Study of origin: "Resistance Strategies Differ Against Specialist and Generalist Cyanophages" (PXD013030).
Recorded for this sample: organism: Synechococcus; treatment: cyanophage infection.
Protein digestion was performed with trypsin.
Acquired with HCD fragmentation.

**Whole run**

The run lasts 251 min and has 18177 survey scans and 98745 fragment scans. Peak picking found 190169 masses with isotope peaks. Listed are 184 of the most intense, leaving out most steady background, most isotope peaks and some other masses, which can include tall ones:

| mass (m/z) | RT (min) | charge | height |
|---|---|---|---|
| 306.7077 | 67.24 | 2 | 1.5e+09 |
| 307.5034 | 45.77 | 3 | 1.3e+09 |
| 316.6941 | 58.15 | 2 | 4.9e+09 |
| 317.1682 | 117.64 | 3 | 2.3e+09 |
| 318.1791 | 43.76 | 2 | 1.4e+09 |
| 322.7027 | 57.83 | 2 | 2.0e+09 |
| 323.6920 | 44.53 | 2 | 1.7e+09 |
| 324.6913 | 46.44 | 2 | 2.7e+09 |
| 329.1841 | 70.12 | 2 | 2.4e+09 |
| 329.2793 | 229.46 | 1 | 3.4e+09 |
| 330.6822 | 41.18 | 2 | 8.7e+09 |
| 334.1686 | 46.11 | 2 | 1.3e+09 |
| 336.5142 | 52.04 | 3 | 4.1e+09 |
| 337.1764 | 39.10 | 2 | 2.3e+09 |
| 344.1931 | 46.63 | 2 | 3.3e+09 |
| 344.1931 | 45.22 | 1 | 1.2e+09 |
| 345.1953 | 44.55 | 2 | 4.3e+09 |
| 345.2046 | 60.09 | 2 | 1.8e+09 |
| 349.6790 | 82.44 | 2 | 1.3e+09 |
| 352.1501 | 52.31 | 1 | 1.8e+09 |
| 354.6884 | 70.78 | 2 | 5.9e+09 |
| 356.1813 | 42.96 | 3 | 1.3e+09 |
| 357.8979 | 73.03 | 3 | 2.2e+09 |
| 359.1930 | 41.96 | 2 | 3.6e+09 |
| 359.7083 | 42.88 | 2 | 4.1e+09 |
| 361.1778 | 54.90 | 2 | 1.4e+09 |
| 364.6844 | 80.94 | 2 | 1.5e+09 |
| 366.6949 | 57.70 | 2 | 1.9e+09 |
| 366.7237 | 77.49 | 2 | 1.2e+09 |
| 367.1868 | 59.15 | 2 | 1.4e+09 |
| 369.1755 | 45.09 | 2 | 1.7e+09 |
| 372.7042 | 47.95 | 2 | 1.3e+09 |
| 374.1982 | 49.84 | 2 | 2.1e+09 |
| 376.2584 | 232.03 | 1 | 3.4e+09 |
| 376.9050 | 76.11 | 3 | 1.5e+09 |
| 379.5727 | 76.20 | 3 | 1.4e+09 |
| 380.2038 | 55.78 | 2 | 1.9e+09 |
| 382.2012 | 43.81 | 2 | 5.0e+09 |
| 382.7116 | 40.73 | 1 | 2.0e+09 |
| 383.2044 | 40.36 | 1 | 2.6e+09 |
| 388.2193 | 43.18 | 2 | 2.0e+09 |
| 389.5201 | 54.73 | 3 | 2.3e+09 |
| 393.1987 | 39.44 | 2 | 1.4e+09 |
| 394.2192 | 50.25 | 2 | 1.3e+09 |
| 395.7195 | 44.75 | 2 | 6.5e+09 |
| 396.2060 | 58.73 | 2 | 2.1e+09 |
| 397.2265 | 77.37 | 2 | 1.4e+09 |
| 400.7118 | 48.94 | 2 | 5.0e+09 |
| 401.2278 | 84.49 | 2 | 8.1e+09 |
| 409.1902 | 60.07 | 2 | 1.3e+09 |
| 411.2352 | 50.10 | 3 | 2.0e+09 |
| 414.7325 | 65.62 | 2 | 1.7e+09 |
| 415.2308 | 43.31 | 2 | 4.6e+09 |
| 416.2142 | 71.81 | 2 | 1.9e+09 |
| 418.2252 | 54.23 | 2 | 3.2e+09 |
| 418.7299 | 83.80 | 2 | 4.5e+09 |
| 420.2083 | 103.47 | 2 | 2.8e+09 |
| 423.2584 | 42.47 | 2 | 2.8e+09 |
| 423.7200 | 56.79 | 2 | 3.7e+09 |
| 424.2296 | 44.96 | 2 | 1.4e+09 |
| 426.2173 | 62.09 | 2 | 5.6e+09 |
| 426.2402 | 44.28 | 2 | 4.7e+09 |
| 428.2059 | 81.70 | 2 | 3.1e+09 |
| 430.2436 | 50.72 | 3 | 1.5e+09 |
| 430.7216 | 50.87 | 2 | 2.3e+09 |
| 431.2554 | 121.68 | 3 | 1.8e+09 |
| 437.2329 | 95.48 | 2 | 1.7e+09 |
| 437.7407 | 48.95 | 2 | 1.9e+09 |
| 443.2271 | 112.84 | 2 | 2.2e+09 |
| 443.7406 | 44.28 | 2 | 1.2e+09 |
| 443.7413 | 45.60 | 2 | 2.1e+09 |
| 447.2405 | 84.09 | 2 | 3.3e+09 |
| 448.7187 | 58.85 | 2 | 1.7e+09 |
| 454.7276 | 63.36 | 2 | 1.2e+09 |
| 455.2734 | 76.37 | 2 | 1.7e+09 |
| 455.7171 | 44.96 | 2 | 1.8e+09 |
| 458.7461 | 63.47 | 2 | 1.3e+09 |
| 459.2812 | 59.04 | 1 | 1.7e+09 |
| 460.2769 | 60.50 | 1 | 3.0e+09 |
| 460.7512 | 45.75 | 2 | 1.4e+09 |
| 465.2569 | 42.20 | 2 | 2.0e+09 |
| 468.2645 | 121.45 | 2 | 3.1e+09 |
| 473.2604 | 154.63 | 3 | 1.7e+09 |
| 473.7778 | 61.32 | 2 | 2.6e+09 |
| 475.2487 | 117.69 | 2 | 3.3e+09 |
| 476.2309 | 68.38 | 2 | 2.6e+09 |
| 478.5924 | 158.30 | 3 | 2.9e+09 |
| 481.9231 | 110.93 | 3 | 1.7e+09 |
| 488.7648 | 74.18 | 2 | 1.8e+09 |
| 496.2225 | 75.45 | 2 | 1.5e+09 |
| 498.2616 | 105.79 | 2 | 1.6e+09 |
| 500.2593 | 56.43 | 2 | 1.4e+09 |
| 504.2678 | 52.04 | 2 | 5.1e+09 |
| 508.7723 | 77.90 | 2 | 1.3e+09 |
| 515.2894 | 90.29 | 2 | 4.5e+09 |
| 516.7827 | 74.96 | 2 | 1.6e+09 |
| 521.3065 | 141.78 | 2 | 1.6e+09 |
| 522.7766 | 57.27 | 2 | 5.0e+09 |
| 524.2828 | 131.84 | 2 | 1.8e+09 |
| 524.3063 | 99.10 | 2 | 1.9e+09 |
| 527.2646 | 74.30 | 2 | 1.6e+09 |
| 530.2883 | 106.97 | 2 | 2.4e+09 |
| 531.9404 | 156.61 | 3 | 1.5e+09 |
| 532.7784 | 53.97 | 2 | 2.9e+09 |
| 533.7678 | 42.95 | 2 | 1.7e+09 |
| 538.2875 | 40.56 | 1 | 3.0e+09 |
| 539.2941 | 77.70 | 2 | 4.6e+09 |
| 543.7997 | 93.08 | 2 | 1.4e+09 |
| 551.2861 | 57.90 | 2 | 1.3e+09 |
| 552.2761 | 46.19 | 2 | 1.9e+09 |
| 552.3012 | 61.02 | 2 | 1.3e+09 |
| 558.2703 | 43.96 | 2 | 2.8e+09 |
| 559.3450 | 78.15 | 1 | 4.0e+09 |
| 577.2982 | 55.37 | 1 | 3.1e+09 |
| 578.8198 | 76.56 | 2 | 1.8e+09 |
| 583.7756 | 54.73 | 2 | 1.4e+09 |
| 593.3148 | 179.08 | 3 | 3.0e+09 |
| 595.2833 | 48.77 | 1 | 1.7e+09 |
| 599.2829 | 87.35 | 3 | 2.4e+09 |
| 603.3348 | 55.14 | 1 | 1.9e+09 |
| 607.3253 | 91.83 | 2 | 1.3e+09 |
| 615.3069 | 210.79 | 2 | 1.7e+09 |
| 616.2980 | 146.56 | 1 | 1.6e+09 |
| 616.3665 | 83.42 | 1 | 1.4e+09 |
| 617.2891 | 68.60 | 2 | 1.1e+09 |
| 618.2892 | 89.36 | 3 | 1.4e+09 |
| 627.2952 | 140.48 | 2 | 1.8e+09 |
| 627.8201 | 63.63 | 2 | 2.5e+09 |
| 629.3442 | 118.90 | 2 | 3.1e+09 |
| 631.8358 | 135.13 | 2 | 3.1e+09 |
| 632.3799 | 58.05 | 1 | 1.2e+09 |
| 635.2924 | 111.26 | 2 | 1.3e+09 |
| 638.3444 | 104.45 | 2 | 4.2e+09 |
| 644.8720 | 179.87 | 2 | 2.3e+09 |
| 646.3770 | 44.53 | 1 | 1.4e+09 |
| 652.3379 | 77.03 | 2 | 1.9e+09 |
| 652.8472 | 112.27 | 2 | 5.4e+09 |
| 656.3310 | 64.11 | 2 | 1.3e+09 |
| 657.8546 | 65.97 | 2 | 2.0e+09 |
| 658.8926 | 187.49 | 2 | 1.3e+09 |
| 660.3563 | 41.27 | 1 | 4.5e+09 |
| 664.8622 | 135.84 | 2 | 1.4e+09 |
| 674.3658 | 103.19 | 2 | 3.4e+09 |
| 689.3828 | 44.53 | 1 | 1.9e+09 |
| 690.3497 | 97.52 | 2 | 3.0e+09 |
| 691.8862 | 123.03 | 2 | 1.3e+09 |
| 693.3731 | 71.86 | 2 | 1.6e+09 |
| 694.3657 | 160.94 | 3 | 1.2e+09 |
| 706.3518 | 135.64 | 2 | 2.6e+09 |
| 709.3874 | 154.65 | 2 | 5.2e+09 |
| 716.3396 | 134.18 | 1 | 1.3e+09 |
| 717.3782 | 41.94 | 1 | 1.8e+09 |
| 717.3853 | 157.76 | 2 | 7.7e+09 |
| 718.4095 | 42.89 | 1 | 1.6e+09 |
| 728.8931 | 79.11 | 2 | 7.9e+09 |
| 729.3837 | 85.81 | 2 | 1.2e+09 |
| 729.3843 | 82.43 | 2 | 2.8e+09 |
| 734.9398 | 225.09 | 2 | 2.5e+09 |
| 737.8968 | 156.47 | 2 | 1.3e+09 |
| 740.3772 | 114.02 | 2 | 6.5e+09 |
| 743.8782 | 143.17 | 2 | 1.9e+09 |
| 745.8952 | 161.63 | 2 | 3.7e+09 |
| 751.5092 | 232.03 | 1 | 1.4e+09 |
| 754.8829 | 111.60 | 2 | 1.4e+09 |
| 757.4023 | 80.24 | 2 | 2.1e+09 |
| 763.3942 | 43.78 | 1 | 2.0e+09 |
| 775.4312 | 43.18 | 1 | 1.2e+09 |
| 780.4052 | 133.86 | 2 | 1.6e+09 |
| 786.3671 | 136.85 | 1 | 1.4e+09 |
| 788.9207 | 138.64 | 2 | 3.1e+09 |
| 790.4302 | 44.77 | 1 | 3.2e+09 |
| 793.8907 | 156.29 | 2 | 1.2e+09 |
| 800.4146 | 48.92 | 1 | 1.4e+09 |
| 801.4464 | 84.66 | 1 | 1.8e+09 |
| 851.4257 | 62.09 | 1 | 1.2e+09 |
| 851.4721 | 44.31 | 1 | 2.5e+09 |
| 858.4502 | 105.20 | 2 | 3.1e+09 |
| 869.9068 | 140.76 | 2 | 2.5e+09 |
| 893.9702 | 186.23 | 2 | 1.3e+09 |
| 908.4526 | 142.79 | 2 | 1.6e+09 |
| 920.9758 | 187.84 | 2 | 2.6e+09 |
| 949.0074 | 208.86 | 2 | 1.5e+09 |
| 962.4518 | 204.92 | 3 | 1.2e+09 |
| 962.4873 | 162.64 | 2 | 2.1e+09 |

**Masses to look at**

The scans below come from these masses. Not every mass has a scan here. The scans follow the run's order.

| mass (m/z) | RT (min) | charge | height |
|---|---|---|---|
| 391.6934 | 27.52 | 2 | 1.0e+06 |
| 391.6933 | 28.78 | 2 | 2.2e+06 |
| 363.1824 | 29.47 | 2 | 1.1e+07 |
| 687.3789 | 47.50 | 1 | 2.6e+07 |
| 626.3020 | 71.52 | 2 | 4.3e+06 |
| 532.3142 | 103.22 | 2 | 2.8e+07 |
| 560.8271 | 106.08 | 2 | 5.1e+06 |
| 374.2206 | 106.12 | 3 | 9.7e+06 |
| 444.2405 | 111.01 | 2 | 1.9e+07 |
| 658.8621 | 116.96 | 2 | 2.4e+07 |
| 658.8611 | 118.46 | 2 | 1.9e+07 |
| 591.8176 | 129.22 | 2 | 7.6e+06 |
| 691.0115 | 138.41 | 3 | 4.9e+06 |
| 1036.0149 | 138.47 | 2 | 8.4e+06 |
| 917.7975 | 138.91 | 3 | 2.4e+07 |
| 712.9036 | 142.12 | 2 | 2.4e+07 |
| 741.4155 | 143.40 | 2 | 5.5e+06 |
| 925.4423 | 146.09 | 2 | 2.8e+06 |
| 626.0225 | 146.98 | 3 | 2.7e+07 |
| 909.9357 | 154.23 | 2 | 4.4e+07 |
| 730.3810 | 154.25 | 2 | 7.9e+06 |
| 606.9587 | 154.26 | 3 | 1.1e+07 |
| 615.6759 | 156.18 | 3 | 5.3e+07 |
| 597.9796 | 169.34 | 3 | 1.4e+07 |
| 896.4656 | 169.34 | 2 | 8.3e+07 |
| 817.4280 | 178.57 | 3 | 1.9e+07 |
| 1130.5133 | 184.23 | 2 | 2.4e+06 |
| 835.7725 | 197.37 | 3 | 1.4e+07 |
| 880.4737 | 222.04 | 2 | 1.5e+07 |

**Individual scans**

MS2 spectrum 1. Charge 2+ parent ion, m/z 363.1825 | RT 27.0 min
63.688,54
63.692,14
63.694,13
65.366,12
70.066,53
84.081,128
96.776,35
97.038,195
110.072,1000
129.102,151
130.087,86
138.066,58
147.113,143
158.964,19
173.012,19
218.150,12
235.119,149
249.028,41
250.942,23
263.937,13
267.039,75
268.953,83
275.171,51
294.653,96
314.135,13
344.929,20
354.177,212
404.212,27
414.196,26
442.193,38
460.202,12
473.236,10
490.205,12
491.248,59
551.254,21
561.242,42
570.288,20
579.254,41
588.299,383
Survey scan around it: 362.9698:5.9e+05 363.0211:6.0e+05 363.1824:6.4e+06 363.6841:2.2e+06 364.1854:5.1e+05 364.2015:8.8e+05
Sequence: HPSEGAK
Estimated probability: 99%
Fragment ions:
70.066: P immonium
84.081: K-NH3 immonium
110.072: H immonium
129.102: y1-H2O
130.087: y1-NH3
147.113: y1
218.150: y2
235.119: b2
275.171: y3
294.653: y6++
314.135: internal PSE
354.177: prec-H2O++
404.212: y4
442.193: internal PSEGA
473.236: y5-H2O
490.205: b5-H2O
491.248: y5
551.254: a6
561.242: b6-H2O
570.288: y6-H2O
579.254: b6
588.299: y6

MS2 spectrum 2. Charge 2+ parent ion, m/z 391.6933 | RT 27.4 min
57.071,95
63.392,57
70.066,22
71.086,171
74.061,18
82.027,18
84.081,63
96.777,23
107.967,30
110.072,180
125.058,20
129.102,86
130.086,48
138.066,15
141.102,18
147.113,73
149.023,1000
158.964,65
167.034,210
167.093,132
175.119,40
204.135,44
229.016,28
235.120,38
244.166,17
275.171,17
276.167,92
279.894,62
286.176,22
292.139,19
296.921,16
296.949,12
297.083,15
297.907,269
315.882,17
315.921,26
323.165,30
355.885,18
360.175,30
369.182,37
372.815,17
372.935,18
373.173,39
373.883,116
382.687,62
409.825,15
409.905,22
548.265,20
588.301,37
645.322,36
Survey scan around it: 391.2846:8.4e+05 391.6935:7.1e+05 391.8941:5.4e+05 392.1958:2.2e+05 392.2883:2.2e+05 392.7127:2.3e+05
Sequence: HPSE[Carbamidomethyl]GAK
Estimated probability: 30%
Fragment ions:
70.066: P immonium
84.081: K-NH3 immonium
110.072: H immonium
129.102: y1-H2O
130.086: y1-NH3
147.113: y1
235.120: b2
275.171: y3
323.165: y6++
382.687: prec-H2O++
548.265: y5
645.322: y6

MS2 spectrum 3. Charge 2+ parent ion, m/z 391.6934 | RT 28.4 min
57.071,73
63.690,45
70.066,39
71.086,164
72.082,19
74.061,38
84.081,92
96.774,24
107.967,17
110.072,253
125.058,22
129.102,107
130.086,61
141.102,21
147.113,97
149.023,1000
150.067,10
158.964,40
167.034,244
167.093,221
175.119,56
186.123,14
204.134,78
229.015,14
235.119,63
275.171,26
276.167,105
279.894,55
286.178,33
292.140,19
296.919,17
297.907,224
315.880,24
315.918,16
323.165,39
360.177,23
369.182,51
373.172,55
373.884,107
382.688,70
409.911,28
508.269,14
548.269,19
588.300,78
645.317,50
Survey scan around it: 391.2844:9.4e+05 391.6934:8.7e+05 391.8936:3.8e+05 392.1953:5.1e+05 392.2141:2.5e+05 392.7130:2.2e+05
Sequence: HPSE[Carbamidomethyl]GAK
Estimated probability: 30%
Fragment ions:
70.066: P immonium
84.081: K-NH3 immonium
110.072: H immonium
129.102: y1-H2O
130.086: y1-NH3
147.113: y1
235.119: b2
275.171: y3
323.165: y6++
382.688: prec-H2O++
548.269: y5
645.317: y6

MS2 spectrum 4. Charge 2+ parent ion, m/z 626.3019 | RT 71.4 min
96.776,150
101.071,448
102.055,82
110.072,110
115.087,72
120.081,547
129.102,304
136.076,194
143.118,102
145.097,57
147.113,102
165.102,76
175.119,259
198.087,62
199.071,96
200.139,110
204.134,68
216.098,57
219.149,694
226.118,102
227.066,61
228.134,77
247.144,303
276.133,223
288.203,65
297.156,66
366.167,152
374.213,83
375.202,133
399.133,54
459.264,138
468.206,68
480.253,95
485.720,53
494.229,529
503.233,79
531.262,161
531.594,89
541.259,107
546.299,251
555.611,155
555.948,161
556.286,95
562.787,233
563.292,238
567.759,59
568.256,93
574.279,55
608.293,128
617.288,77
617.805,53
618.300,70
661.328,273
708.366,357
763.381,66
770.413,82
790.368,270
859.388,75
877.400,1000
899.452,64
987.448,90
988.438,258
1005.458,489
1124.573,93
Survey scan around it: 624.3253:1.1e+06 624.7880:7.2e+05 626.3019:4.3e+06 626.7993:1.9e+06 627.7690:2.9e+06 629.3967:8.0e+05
Sequence: VFQSEDSGNIR
Estimated probability: 99%
Fragment ions:
101.071: Q immonium
102.055: E immonium
120.081: F immonium
175.119: y1
198.087: internal QS-H2O
200.139: internal NI-CO
216.098: internal QS
219.149: a2
228.134: internal NI
247.144: b2
276.133: internal FQ
288.203: y2
375.202: b3
459.264: y4
494.229: y9-H2O++
503.233: y9++
546.299: y5
567.759: y10-H2O++
568.256: y10-NH3++
661.328: y6
790.368: y7
859.388: y8-H2O
877.400: y8
987.448: y9-H2O
988.438: y9-NH3
1005.458: y9

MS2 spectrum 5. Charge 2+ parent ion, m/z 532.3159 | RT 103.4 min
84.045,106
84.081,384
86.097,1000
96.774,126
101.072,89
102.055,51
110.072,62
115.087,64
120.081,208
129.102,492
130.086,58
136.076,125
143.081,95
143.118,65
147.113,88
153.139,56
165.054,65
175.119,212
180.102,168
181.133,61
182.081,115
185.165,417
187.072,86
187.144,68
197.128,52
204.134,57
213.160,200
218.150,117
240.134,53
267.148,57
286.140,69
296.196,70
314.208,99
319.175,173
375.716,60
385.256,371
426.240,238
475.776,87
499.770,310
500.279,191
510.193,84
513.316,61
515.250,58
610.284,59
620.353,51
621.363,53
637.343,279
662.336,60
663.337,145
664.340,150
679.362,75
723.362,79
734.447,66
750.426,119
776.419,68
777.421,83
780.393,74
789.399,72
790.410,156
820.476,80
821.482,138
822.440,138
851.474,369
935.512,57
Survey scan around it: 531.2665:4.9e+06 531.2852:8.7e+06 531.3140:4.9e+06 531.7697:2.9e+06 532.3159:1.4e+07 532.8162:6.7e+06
Sequence: LVTLHDPIR
Estimated probability: 99%
Fragment ions:
86.097: L/I immonium
110.072: H immonium
175.119: y1
185.165: a2
213.160: b2
296.196: b3-H2O
314.208: b3
319.175: y5++
375.716: y6++
385.256: y3
426.240: y7++
475.776: y8++
500.279: y4
637.343: y5
750.426: y6
851.474: y7

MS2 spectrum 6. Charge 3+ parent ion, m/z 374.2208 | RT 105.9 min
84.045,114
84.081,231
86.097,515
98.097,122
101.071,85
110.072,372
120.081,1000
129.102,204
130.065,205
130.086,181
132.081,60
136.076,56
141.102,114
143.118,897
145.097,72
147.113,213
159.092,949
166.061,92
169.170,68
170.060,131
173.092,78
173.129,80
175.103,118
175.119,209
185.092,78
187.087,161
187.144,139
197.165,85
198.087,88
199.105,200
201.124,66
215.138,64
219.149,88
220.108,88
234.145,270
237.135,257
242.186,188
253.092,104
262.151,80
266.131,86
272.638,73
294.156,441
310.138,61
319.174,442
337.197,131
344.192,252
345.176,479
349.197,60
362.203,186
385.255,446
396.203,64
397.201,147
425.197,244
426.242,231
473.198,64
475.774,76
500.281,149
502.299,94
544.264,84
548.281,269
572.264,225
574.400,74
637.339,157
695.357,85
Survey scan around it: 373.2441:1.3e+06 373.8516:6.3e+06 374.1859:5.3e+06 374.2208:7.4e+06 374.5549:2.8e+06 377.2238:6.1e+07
Relative to scan 5, the neutral mass is about 57.02 Da heavier. Recurring here: scan 5's y1, y3, y4, y5, y5++, y7++ and y8++.
Sequence: [Carbamidomethyl]-LVTLHDPIR
Estimated probability: 85%
Fragment ions:
86.097: L/I immonium
110.072: H immonium
143.118: a1
175.119: y1
242.186: a2
319.174: y5++
385.255: y3
426.242: y7++
475.774: y8++
500.281: y4
637.339: y5

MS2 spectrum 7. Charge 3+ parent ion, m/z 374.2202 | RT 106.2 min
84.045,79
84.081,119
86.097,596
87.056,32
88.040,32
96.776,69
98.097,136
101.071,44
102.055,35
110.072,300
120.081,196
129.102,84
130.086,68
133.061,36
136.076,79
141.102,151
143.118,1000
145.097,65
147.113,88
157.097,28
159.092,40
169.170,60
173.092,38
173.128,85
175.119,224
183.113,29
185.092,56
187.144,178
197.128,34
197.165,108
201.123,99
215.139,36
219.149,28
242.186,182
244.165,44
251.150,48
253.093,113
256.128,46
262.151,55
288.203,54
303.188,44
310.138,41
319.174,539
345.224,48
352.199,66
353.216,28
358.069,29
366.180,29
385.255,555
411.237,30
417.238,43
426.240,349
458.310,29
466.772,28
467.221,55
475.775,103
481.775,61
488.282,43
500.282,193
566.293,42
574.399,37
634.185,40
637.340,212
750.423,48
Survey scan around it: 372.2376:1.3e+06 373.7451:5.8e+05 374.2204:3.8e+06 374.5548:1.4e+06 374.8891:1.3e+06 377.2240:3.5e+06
The same precursor as scan 6 and at about the same time. Recurring here: that scan's y1, y3, y4, y5, y5++, y7++ and y8++.
Sequence: [Carbamidomethyl]-LVTLHDPIR
Estimated probability: 90%
Fragment ions:
86.097: L/I immonium
88.040: D immonium
110.072: H immonium
143.118: a1
173.128: internal VT-CO
175.119: y1
183.113: internal VT-H2O
187.144: internal TL-CO
197.128: internal TL-H2O
201.123: internal VT
215.139: internal TL
242.186: a2
251.150: internal LH
253.093: internal HD
288.203: y2
319.174: y5++
352.199: internal TLH
353.216: b3-H2O
385.255: y3
417.238: y7-H2O++
426.240: y7++
466.772: y8-H2O++
467.221: internal TLHD
475.775: y8++
500.282: y4
637.340: y5
750.423: y6

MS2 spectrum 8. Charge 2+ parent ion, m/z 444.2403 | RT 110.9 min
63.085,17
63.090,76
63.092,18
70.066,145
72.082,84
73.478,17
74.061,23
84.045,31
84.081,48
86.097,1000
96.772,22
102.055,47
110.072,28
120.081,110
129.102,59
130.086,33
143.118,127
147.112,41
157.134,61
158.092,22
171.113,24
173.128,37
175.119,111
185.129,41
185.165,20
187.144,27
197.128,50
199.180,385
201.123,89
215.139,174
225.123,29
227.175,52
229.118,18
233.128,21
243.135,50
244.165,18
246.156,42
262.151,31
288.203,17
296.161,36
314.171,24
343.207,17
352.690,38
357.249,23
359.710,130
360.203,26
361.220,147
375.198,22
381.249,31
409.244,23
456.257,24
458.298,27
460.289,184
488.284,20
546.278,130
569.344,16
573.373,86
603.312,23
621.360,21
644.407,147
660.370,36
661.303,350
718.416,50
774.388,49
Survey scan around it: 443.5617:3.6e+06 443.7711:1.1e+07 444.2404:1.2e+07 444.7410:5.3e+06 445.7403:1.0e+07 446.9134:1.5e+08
Sequence: LIDWNAR
Estimated probability: 99%
Fragment ions:
86.097: L/I immonium
158.092: y1-NH3
175.119: y1
199.180: a2
201.123: internal ID-CO
227.175: b2
229.118: internal ID
246.156: y2
360.203: y3
546.278: y4
661.303: y5
774.388: y6
Probably mixed in: ELALVVSR [z=2] - b2 243.135, y2 262.151, b3 314.171, y3 361.220, y4 460.289, y5 573.373, y6 644.407

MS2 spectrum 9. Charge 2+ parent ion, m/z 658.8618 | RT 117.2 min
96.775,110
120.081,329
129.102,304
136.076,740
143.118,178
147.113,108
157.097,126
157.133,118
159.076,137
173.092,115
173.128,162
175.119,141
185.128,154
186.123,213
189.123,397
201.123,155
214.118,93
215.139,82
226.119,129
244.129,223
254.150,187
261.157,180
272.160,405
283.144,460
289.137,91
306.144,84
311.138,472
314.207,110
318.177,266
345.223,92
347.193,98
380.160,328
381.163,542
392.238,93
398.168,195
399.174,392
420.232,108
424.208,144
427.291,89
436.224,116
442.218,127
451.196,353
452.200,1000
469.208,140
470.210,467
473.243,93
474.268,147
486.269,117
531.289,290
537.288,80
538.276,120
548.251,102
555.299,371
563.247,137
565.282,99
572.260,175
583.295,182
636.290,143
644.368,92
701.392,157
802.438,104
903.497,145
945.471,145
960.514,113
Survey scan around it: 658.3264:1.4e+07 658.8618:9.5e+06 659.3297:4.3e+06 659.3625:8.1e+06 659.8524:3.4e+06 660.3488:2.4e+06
Sequence: GVSLGTTGIGGVGKGG
Estimated probability: 99%
Fragment ions:
129.102: a2
157.097: b2
226.119: b3-H2O
244.129: b3
261.157: y3
318.177: y4
474.268: y6
531.289: y7
644.368: y8
701.392: y9
802.438: y10
903.497: y11
960.514: y12

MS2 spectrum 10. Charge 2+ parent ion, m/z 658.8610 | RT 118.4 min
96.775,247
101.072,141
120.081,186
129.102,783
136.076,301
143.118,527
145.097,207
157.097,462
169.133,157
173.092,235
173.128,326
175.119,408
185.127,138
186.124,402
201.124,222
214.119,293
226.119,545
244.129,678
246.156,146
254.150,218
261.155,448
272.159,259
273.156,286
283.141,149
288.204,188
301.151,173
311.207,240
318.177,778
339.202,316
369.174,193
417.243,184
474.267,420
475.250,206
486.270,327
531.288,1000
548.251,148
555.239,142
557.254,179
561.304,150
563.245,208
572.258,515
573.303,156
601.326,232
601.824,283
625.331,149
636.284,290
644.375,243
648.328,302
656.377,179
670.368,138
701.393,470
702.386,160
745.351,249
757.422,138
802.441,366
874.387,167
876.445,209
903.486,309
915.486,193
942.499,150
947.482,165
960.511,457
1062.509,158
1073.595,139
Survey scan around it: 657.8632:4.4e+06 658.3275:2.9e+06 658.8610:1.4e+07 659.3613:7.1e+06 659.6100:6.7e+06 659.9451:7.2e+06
Same precursor as scan 9. The peaks in common include that scan's y4, y6, y7, y8, y9, y10, y11 and y12.
Sequence: GVSLGTTGIGGVGKGG
Estimated probability: 99%
Fragment ions:
129.102: a2
157.097: b2
173.128: internal SL-CO
186.124: internal GK
201.124: internal SL
214.119: internal GGV
226.119: b3-H2O
244.129: b3
254.150: internal LGT-H2O
261.155: y3
272.159: internal LGT
301.151: y4-NH3
318.177: y4
339.202: b4-H2O
417.243: y5
474.267: y6
531.288: y7
644.375: y8
701.393: y9
802.441: y10
903.486: y11
942.499: y12-H2O
960.511: y12
1073.595: y13

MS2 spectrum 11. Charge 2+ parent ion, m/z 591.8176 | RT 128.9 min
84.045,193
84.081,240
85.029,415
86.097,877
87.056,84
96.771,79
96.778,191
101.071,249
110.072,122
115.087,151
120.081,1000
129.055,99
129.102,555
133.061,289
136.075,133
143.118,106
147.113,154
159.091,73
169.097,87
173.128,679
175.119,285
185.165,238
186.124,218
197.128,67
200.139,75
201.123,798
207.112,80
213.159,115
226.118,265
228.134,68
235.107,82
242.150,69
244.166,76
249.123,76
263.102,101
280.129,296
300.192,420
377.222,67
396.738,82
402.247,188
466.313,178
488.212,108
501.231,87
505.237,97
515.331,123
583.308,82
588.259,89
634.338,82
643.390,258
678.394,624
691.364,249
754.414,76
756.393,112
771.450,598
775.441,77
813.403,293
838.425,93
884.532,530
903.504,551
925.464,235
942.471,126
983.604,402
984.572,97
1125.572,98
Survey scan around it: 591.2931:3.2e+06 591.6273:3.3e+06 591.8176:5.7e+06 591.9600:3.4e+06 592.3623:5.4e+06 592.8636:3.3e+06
Sequence: RPVLPDPQFN
Estimated probability: 99%
Fragment ions:
84.045: Q-NH3 immonium
86.097: L/I immonium
87.056: N immonium
101.071: Q immonium
120.081: F immonium
133.061: y1
263.102: y2-NH3
280.129: y2
466.313: b4
488.212: y4-NH3
505.237: y4
583.308: prec-NH3++
678.394: b6
775.441: b7
903.504: b8

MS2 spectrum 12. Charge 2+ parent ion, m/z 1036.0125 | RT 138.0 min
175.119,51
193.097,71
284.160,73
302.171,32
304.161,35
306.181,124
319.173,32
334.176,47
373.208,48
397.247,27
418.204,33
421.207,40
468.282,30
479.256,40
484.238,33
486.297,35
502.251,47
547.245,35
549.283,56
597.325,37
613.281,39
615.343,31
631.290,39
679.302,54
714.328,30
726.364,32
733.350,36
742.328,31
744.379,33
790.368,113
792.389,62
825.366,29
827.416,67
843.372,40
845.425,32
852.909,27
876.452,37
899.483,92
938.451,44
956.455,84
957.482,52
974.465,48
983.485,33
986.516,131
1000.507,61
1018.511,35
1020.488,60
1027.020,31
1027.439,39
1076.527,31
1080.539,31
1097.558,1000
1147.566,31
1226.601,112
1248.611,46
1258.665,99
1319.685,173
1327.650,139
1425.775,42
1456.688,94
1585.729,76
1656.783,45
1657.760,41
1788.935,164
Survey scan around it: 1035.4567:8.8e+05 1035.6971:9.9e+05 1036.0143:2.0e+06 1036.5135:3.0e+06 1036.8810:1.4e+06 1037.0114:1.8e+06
Sequence: ITSLAEETEPPIGSVENER
Estimated probability: 99%
Fragment ions:
175.119: y1
284.160: b3-H2O
302.171: b3
304.161: y2
373.208: internal TSLA
397.247: b4-H2O
418.204: y3
468.282: b5-H2O
486.297: b5
547.245: y4
549.283: y10++
597.325: b6-H2O
726.364: b7-H2O
733.350: y6
744.379: b7
790.368: y7
827.416: b8-H2O
845.425: b8
956.455: b9-H2O
974.465: b9
983.485: y9-NH3
1000.507: y9
1080.539: y10-NH3
1097.558: y10
1226.601: y11
1327.650: y12
1456.688: y13
1585.729: y14
1656.783: y15

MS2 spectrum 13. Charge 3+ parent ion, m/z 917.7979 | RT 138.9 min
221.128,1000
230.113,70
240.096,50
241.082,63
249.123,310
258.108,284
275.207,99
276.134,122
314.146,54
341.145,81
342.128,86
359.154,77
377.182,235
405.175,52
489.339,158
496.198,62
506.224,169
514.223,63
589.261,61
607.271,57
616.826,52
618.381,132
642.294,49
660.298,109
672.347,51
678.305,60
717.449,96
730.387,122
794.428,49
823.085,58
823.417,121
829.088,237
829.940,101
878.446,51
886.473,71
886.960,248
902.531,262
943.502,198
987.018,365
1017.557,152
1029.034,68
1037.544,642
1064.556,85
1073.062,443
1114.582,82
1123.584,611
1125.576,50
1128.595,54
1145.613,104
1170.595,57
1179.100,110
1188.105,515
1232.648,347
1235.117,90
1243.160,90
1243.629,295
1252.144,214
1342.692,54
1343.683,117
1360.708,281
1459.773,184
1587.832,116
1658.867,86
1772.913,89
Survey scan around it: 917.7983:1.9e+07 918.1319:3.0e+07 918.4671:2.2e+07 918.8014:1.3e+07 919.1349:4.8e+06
Sequence: TFQETATSLNAQVQSQDGQVETLKK
Estimated probability: 99%
Fragment ions:
221.128: a2
230.113: internal QE-CO
240.096: internal QE-H2O
249.123: b2
258.108: internal QE
275.207: y2
276.134: internal FQ
314.146: internal NAQ
341.145: internal QET-H2O
359.154: internal QET
377.182: b3
405.175: internal FQE
489.339: y4
506.224: b4
589.261: b5-H2O
607.271: b5
616.826: y11++
618.381: y5
660.298: b6-H2O
672.347: y12-NH3++
678.305: b6
717.449: y6
730.387: y13++
794.428: y14++
829.940: y15++
878.446: y16-NH3++
886.960: y16++
902.531: y8
943.502: y17++
987.018: y18++
1017.557: y9
1029.034: y19-NH3++
1037.544: y19++
1064.556: y20-NH3++
1073.062: y20++
1114.582: y21-H2O++
1123.584: y21++
1128.595: y10-NH3
1145.613: y10
1179.100: y22-H2O++
1188.105: y22++
1232.648: y11
1243.629: y23-NH3++
1252.144: y23++
1342.692: y12-H2O
1343.683: y12-NH3
1360.708: y12
1459.773: y13
1587.832: y14
1658.867: y15
1772.913: y16

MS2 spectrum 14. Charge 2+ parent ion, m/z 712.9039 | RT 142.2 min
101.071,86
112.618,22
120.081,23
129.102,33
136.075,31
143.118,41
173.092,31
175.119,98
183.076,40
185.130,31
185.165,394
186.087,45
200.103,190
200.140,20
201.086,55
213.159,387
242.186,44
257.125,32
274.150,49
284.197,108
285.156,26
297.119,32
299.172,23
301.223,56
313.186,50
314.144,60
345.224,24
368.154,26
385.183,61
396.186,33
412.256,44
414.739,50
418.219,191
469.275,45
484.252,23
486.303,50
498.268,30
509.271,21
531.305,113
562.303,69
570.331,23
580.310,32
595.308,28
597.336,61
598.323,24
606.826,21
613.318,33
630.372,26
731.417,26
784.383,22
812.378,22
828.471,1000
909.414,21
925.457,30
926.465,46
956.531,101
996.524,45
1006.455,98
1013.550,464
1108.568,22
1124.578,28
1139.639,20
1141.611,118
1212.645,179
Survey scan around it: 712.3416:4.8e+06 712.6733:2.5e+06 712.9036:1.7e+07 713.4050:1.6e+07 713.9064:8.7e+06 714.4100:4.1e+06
Sequence: VLAQGQPTVIGWR
Estimated probability: 99%
Fragment ions:
101.071: Q immonium
175.119: y1
185.130: internal LA
185.165: a2
186.087: internal QG
200.103: internal AQ
213.159: b2
257.125: internal AQG
284.197: b3
313.186: internal LAQ
314.144: internal QGQ
385.183: internal AQGQ
412.256: b4
414.739: y7++
418.219: y3
469.275: b5
531.305: y4
562.303: y10-H2O++
580.310: b6-NH3
597.336: b6
606.826: y11++
630.372: y5
731.417: y6
828.471: y7
956.531: y8
996.524: y9-NH3
1013.550: y9
1124.578: y10-NH3
1141.611: y10
1212.645: y11

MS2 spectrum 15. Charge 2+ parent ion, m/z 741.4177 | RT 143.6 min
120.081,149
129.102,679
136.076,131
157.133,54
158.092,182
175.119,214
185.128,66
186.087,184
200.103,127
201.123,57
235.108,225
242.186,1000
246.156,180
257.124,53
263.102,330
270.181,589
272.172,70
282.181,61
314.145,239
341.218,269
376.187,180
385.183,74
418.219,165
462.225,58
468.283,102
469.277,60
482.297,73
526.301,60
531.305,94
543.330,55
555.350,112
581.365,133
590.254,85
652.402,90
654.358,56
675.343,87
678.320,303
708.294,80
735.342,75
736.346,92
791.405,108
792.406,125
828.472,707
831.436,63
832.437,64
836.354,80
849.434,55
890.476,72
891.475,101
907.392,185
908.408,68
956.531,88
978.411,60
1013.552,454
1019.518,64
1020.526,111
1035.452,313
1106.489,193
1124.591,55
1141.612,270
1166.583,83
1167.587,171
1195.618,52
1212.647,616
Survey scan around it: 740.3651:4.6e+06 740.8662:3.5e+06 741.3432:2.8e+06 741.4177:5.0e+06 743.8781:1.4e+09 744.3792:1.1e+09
Against scan 14, the neutral mass is about 57.03 Da heavier. The peaks in common include that scan's y1, y3, y4, y7, y8, y9, y10 and y11. Moved by the same mass: scan 14's b2 to 270.181, b3 to 341.218, b4 to 469.277, b5 to 526.301, b6 to 654.358.
Sequence: [Carbamidomethyl]-VLAQGQPTVIGWR
Estimated probability: 60%
Fragment ions:
129.102: a1
157.133: internal LA-CO
158.092: y1-NH3
175.119: y1
185.128: internal LA
186.087: internal QG
200.103: internal AQ
201.123: internal TV
242.186: a2
257.124: internal AQG
270.181: b2
314.145: internal QGQ
341.218: b3
385.183: internal AQGQ
418.219: y3
468.283: internal PTVIG
469.277: b4
526.301: b5
531.305: y4
654.358: b6
828.472: y7
956.531: y8
1013.552: y9
1124.591: y10-NH3
1141.612: y10
1195.618: y11-NH3
1212.647: y11

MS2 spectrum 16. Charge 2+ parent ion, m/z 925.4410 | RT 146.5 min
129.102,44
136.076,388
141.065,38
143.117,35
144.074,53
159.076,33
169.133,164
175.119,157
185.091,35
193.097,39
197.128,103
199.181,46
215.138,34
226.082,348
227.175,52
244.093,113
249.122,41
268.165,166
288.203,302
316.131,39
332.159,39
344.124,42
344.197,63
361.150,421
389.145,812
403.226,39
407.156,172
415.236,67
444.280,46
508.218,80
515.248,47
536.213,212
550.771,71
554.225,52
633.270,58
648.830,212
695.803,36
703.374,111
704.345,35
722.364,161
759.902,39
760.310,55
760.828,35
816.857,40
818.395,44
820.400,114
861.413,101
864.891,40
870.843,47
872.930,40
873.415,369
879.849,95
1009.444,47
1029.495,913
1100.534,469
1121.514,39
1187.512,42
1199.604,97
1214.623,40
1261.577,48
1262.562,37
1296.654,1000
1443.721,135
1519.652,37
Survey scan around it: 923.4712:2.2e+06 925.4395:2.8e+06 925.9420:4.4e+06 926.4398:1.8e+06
Sequence: E[Carbamidomethyl]GYFPVAPNDTAQDIR
Estimated probability: 50%
Could also be: [Carbamidomethyl]-EGYFPVAPNDTAQDIR 10%
Fragment ions for the first candidate:
136.076: Y immonium
159.076: a1
169.133: internal PV-CO
175.119: y1
197.128: internal PV
226.082: b2-H2O
244.093: b2
268.165: internal PVA
288.203: y2
344.197: internal FPV
389.145: b3-H2O
403.226: y3
407.156: b3
415.236: internal FPVA
515.248: y9++
536.213: b4-H2O
550.771: y10++
554.225: b4
633.270: b5-H2O
648.830: y12++
703.374: y6
722.364: y13++
818.395: y7
1029.495: y9
1100.534: y10
1199.604: y11
1296.654: y12
1443.721: y13

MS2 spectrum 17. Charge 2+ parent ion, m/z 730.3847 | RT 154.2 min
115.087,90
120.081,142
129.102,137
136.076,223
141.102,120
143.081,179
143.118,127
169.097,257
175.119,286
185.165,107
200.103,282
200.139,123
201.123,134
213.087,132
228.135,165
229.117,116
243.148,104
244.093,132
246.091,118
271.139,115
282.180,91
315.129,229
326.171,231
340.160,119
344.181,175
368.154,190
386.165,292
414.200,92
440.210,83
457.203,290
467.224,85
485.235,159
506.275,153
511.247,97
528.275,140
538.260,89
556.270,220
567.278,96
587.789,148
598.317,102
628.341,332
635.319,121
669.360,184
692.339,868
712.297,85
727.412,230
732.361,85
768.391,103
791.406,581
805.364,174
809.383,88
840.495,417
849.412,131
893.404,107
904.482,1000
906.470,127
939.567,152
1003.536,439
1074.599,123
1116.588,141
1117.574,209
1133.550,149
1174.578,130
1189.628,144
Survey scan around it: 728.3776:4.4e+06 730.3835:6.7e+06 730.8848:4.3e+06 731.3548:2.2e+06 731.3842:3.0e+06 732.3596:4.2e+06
Sequence: AAGADAVLVGEALM[Oxidation]R
Estimated probability: 99%
Fragment ions:
115.087: a2
143.081: b2
175.119: y1
200.103: b3
244.093: internal GAD
271.139: b4
315.129: internal AGAD
368.154: b5-H2O
386.165: b5
457.203: b6
506.275: y4
528.275: a7
538.260: b7-H2O
556.270: b7
628.341: y6-CH4SO
635.319: y5
669.360: b8
692.339: y6
727.412: y7-CH4SO
791.406: y7
840.495: y8-CH4SO
904.482: y8
939.567: y9-CH4SO
1074.599: y10
1189.628: y11

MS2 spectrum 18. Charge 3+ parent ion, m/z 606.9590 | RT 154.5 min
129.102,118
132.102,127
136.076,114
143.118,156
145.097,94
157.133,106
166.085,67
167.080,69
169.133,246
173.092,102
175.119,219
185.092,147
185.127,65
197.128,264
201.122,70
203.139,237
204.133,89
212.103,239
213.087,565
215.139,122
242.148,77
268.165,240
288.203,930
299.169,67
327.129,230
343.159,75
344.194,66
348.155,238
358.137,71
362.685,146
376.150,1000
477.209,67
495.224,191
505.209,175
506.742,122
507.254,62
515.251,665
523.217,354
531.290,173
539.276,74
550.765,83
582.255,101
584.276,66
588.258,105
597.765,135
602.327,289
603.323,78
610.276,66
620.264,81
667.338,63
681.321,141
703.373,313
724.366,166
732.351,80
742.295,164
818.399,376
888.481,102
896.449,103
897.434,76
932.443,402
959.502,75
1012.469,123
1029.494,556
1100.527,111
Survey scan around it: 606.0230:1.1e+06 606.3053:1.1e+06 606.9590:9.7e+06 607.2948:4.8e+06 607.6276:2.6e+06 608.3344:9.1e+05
Sequence: [Delta:H(2)C(2)]-EGYFPVAPNDTAQDIR
Estimated probability: 90%
Fragment ions:
136.076: Y immonium
145.097: internal TA-CO
169.133: internal PV-CO
173.092: internal TA
175.119: y1
185.092: a2
197.128: internal PV
212.103: internal PN
213.087: b2
268.165: internal PVA
288.203: y2
327.129: internal PND
344.194: internal FPV
348.155: a3
358.137: b3-H2O
376.150: b3
495.224: a4
505.209: b4-H2O
506.742: y9-NH3++
515.251: y9++
523.217: b4
531.290: y4
550.765: y10++
602.327: y5
620.264: b5
703.373: y6
818.399: y7
932.443: y8
1012.469: y9-NH3
1029.494: y9
1100.527: y10

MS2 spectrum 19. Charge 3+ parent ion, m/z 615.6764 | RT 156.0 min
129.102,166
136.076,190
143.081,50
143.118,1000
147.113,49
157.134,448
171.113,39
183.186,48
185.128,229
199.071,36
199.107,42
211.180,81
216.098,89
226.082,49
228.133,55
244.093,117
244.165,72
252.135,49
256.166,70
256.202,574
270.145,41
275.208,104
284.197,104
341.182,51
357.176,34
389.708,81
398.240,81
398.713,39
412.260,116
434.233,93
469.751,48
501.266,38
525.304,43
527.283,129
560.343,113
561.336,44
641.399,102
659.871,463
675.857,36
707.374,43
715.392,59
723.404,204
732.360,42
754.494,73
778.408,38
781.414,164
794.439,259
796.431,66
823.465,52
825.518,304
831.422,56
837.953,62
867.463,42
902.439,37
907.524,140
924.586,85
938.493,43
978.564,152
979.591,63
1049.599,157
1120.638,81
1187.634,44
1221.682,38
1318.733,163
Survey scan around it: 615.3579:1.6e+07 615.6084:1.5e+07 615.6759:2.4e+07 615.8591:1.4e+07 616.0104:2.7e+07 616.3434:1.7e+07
Sequence: unidentified

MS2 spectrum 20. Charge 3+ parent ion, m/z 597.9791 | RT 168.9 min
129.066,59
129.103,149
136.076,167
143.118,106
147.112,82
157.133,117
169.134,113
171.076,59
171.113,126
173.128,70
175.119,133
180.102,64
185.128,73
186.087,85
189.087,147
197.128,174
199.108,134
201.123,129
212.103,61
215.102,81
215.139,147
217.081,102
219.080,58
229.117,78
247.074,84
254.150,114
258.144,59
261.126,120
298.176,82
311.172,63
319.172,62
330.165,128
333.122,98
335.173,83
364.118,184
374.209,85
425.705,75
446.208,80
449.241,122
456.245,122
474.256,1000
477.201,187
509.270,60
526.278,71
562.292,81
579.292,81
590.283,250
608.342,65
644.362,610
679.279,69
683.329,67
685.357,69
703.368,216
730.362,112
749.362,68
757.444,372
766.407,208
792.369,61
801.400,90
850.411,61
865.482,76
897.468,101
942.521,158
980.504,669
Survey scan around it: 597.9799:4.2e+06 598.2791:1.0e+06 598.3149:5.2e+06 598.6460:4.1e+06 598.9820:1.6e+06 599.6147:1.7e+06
Sequence: SEM[Oxidation]LLLM[Oxidation]GQLGIPTEK
Estimated probability: 99%
Fragment ions:
129.103: y1-H2O
143.118: internal LG-CO
147.112: y1
171.113: internal LG
180.102: y3-H2O++
186.087: internal GQ
189.087: a2
199.108: internal PT
217.081: b2
229.117: y4-NH3++
258.144: y2-H2O
261.126: internal M[Oxidation]L
333.122: internal M[Oxidation]GQ
364.118: b3
374.209: internal M[Oxidation]LL
446.208: internal LM[Oxidation]GQ
456.245: y4-H2O
474.256: y4
477.201: b4
562.292: a5
590.283: b5
644.362: y6
685.357: b6-H2O
703.368: b6
757.444: y7
850.411: b7
942.521: y9

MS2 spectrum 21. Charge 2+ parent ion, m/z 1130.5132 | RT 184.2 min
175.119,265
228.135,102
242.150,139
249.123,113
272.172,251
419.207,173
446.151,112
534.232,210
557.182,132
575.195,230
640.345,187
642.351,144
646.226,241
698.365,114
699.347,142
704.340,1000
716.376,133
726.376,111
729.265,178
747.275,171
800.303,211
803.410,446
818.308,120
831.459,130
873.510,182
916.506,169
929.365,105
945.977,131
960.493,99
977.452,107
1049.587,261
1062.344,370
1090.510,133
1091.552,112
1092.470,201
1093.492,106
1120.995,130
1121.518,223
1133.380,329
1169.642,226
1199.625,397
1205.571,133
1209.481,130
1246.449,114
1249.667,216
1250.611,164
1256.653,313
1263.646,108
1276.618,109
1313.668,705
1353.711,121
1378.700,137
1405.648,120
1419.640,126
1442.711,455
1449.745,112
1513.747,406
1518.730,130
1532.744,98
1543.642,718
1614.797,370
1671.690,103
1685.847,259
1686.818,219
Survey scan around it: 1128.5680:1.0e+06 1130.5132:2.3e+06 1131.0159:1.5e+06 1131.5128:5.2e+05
Sequence: DSGDAEATAEGGPWLVGLDM[Oxidation]PR
Estimated probability: 99%
Fragment ions:
175.119: y1
272.172: y2
419.207: y3
446.151: b5
534.232: y4
557.182: b6-H2O
575.195: b6
640.345: y6-CH4SO
646.226: b7
704.340: y6
729.265: b8-H2O
747.275: b8
800.303: b9-H2O
803.410: y7
818.308: b9
1121.518: prec-H2O++
1199.625: y10
1249.667: y12-CH4SO
1256.653: y11
1313.668: y12
1442.711: y13
1449.745: y14-CH4SO
1513.747: y14
1614.797: y15
1685.847: y16

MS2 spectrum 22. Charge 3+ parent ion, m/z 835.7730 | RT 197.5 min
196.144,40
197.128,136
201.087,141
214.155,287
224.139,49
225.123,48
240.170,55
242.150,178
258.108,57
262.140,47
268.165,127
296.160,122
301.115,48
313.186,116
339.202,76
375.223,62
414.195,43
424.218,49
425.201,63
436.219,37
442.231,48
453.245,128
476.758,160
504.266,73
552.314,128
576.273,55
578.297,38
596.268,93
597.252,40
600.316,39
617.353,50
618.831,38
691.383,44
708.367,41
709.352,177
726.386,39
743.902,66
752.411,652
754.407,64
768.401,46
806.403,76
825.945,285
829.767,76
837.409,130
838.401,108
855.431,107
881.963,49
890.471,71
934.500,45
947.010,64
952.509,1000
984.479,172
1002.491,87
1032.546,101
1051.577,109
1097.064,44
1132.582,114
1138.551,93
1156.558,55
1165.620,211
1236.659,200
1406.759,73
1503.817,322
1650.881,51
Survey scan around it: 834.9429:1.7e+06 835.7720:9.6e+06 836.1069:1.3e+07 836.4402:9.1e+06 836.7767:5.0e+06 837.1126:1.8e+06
Sequence: QLAEGNLEFPGLANVPTHLELDK
Estimated probability: 99%
Fragment ions:
197.128: internal VP
201.087: internal AE
214.155: a2
224.139: b2-H2O
225.123: b2-NH3
242.150: b2
258.108: internal AEG
262.140: y2
268.165: internal PGL
296.160: b3-NH3
301.115: internal EGN
313.186: b3
339.202: internal PGLA
375.223: y3
414.195: internal EGNL
424.218: b4-H2O
425.201: b4-NH3
442.231: b4
453.245: internal PGLAN
476.758: y8++
504.266: y4
552.314: internal PGLANV
578.297: internal PTHLE
596.268: b6-NH3
617.353: y5
618.831: y11++
708.367: b7-H2O
709.352: b7-NH3
743.902: y14-NH3++
752.411: y14++
754.407: y6
825.945: y15++
829.767: prec-H2O+++
837.409: b8-H2O
838.401: b8-NH3
890.471: y16++
934.500: y8-H2O
947.010: y17++
952.509: y8
984.479: b9-H2O
1002.491: b9
1032.546: y19++
1051.577: y9
1097.064: y20++
1132.582: y21++
1138.551: b11-H2O
1156.558: b11
1165.620: y10
1236.659: y11
1406.759: y13
1503.817: y14

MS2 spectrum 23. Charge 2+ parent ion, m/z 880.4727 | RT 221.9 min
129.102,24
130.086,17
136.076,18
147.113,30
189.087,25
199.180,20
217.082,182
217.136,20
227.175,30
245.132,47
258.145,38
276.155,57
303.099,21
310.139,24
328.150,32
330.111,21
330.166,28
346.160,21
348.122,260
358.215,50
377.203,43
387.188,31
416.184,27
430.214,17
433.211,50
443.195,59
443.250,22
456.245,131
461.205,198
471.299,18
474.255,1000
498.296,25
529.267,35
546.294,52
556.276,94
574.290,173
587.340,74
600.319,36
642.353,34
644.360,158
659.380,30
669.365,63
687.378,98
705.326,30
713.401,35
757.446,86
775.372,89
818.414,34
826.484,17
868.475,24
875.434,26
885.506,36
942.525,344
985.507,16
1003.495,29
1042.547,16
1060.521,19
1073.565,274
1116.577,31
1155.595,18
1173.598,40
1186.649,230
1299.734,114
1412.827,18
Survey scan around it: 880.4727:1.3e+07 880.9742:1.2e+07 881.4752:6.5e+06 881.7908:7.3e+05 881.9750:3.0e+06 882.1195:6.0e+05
Against scan 20, the neutral mass is about 31.98 Da lighter. Shared peaks include scan 20's b2, y1, y4, y6, y7 and y9. Moved by the same mass: scan 20's b7 to 818.414.
Sequence: SEMLLLMGQLGIPTEK
Estimated probability: 99%
Fragment ions:
129.102: y1-H2O
130.086: y1-NH3
147.113: y1
189.087: a2
199.180: internal LL-CO
217.082: b2
217.136: internal ML-CO
227.175: internal LL
245.132: internal ML
258.145: y2-H2O
276.155: y2
310.139: internal PTE-H2O
328.150: internal PTE
330.111: b3-H2O
348.122: b3
358.215: internal MLL
377.203: y3
430.214: internal LMGQ
433.211: a4
443.195: b4-H2O
456.245: y4-H2O
461.205: b4
471.299: internal MLLL
474.255: y4
546.294: a5
556.276: b5-H2O
574.290: b5
587.340: y5
644.360: y6
659.380: a6
669.365: b6-H2O
687.378: b6
757.446: y7
818.414: b7
868.475: y8-NH3
875.434: b8
885.506: y8
942.525: y9
1003.495: b9
1073.565: y10
1116.577: b10
1155.595: b11-H2O
1173.598: b11
1186.649: y11
1299.734: y12
1412.827: y13

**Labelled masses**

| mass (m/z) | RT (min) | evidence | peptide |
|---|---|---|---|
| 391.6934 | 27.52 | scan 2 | HPSE[Carbamidomethyl]GAK (only a guess) |
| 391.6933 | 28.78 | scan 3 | HPSE[Carbamidomethyl]GAK (only a guess) |
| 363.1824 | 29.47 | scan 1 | HPSEGAK |
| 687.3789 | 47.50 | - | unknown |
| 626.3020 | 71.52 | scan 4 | VFQSEDSGNIR |
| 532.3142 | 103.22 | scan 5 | LVTLHDPIR |
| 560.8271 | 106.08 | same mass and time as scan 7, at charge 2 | [Carbamidomethyl]-LVTLHDPIR |
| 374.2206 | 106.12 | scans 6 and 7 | [Carbamidomethyl]-LVTLHDPIR |
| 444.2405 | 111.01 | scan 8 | LIDWNAR |
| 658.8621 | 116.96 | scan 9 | GVSLGTTGIGGVGKGG |
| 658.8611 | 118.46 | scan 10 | GVSLGTTGIGGVGKGG |
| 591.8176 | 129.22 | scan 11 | RPVLPDPQFN |
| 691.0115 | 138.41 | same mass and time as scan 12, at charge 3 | ITSLAEETEPPIGSVENER |
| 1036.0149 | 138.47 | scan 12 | ITSLAEETEPPIGSVENER |
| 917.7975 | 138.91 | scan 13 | TFQETATSLNAQVQSQDGQVETLKK |
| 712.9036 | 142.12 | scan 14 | VLAQGQPTVIGWR |
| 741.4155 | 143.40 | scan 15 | [Carbamidomethyl]-VLAQGQPTVIGWR (uncertain) |
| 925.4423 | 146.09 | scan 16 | E[Carbamidomethyl]GYFPVAPNDTAQDIR (only a guess) |
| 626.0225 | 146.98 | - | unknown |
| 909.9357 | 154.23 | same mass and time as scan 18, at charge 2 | [Delta:H(2)C(2)]-EGYFPVAPNDTAQDIR |
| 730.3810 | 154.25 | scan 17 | AAGADAVLVGEALM[Oxidation]R |
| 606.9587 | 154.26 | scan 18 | [Delta:H(2)C(2)]-EGYFPVAPNDTAQDIR |
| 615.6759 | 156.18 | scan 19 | unknown |
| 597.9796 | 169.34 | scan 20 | SEM[Oxidation]LLLM[Oxidation]GQLGIPTEK |
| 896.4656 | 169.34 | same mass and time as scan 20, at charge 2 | SEM[Oxidation]LLLM[Oxidation]GQLGIPTEK |
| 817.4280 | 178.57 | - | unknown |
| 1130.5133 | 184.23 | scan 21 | DSGDAEATAEGGPWLVGLDM[Oxidation]PR |
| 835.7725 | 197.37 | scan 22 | QLAEGNLEFPGLANVPTHLELDK |
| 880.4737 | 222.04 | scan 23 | SEMLLLMGQLGIPTEK |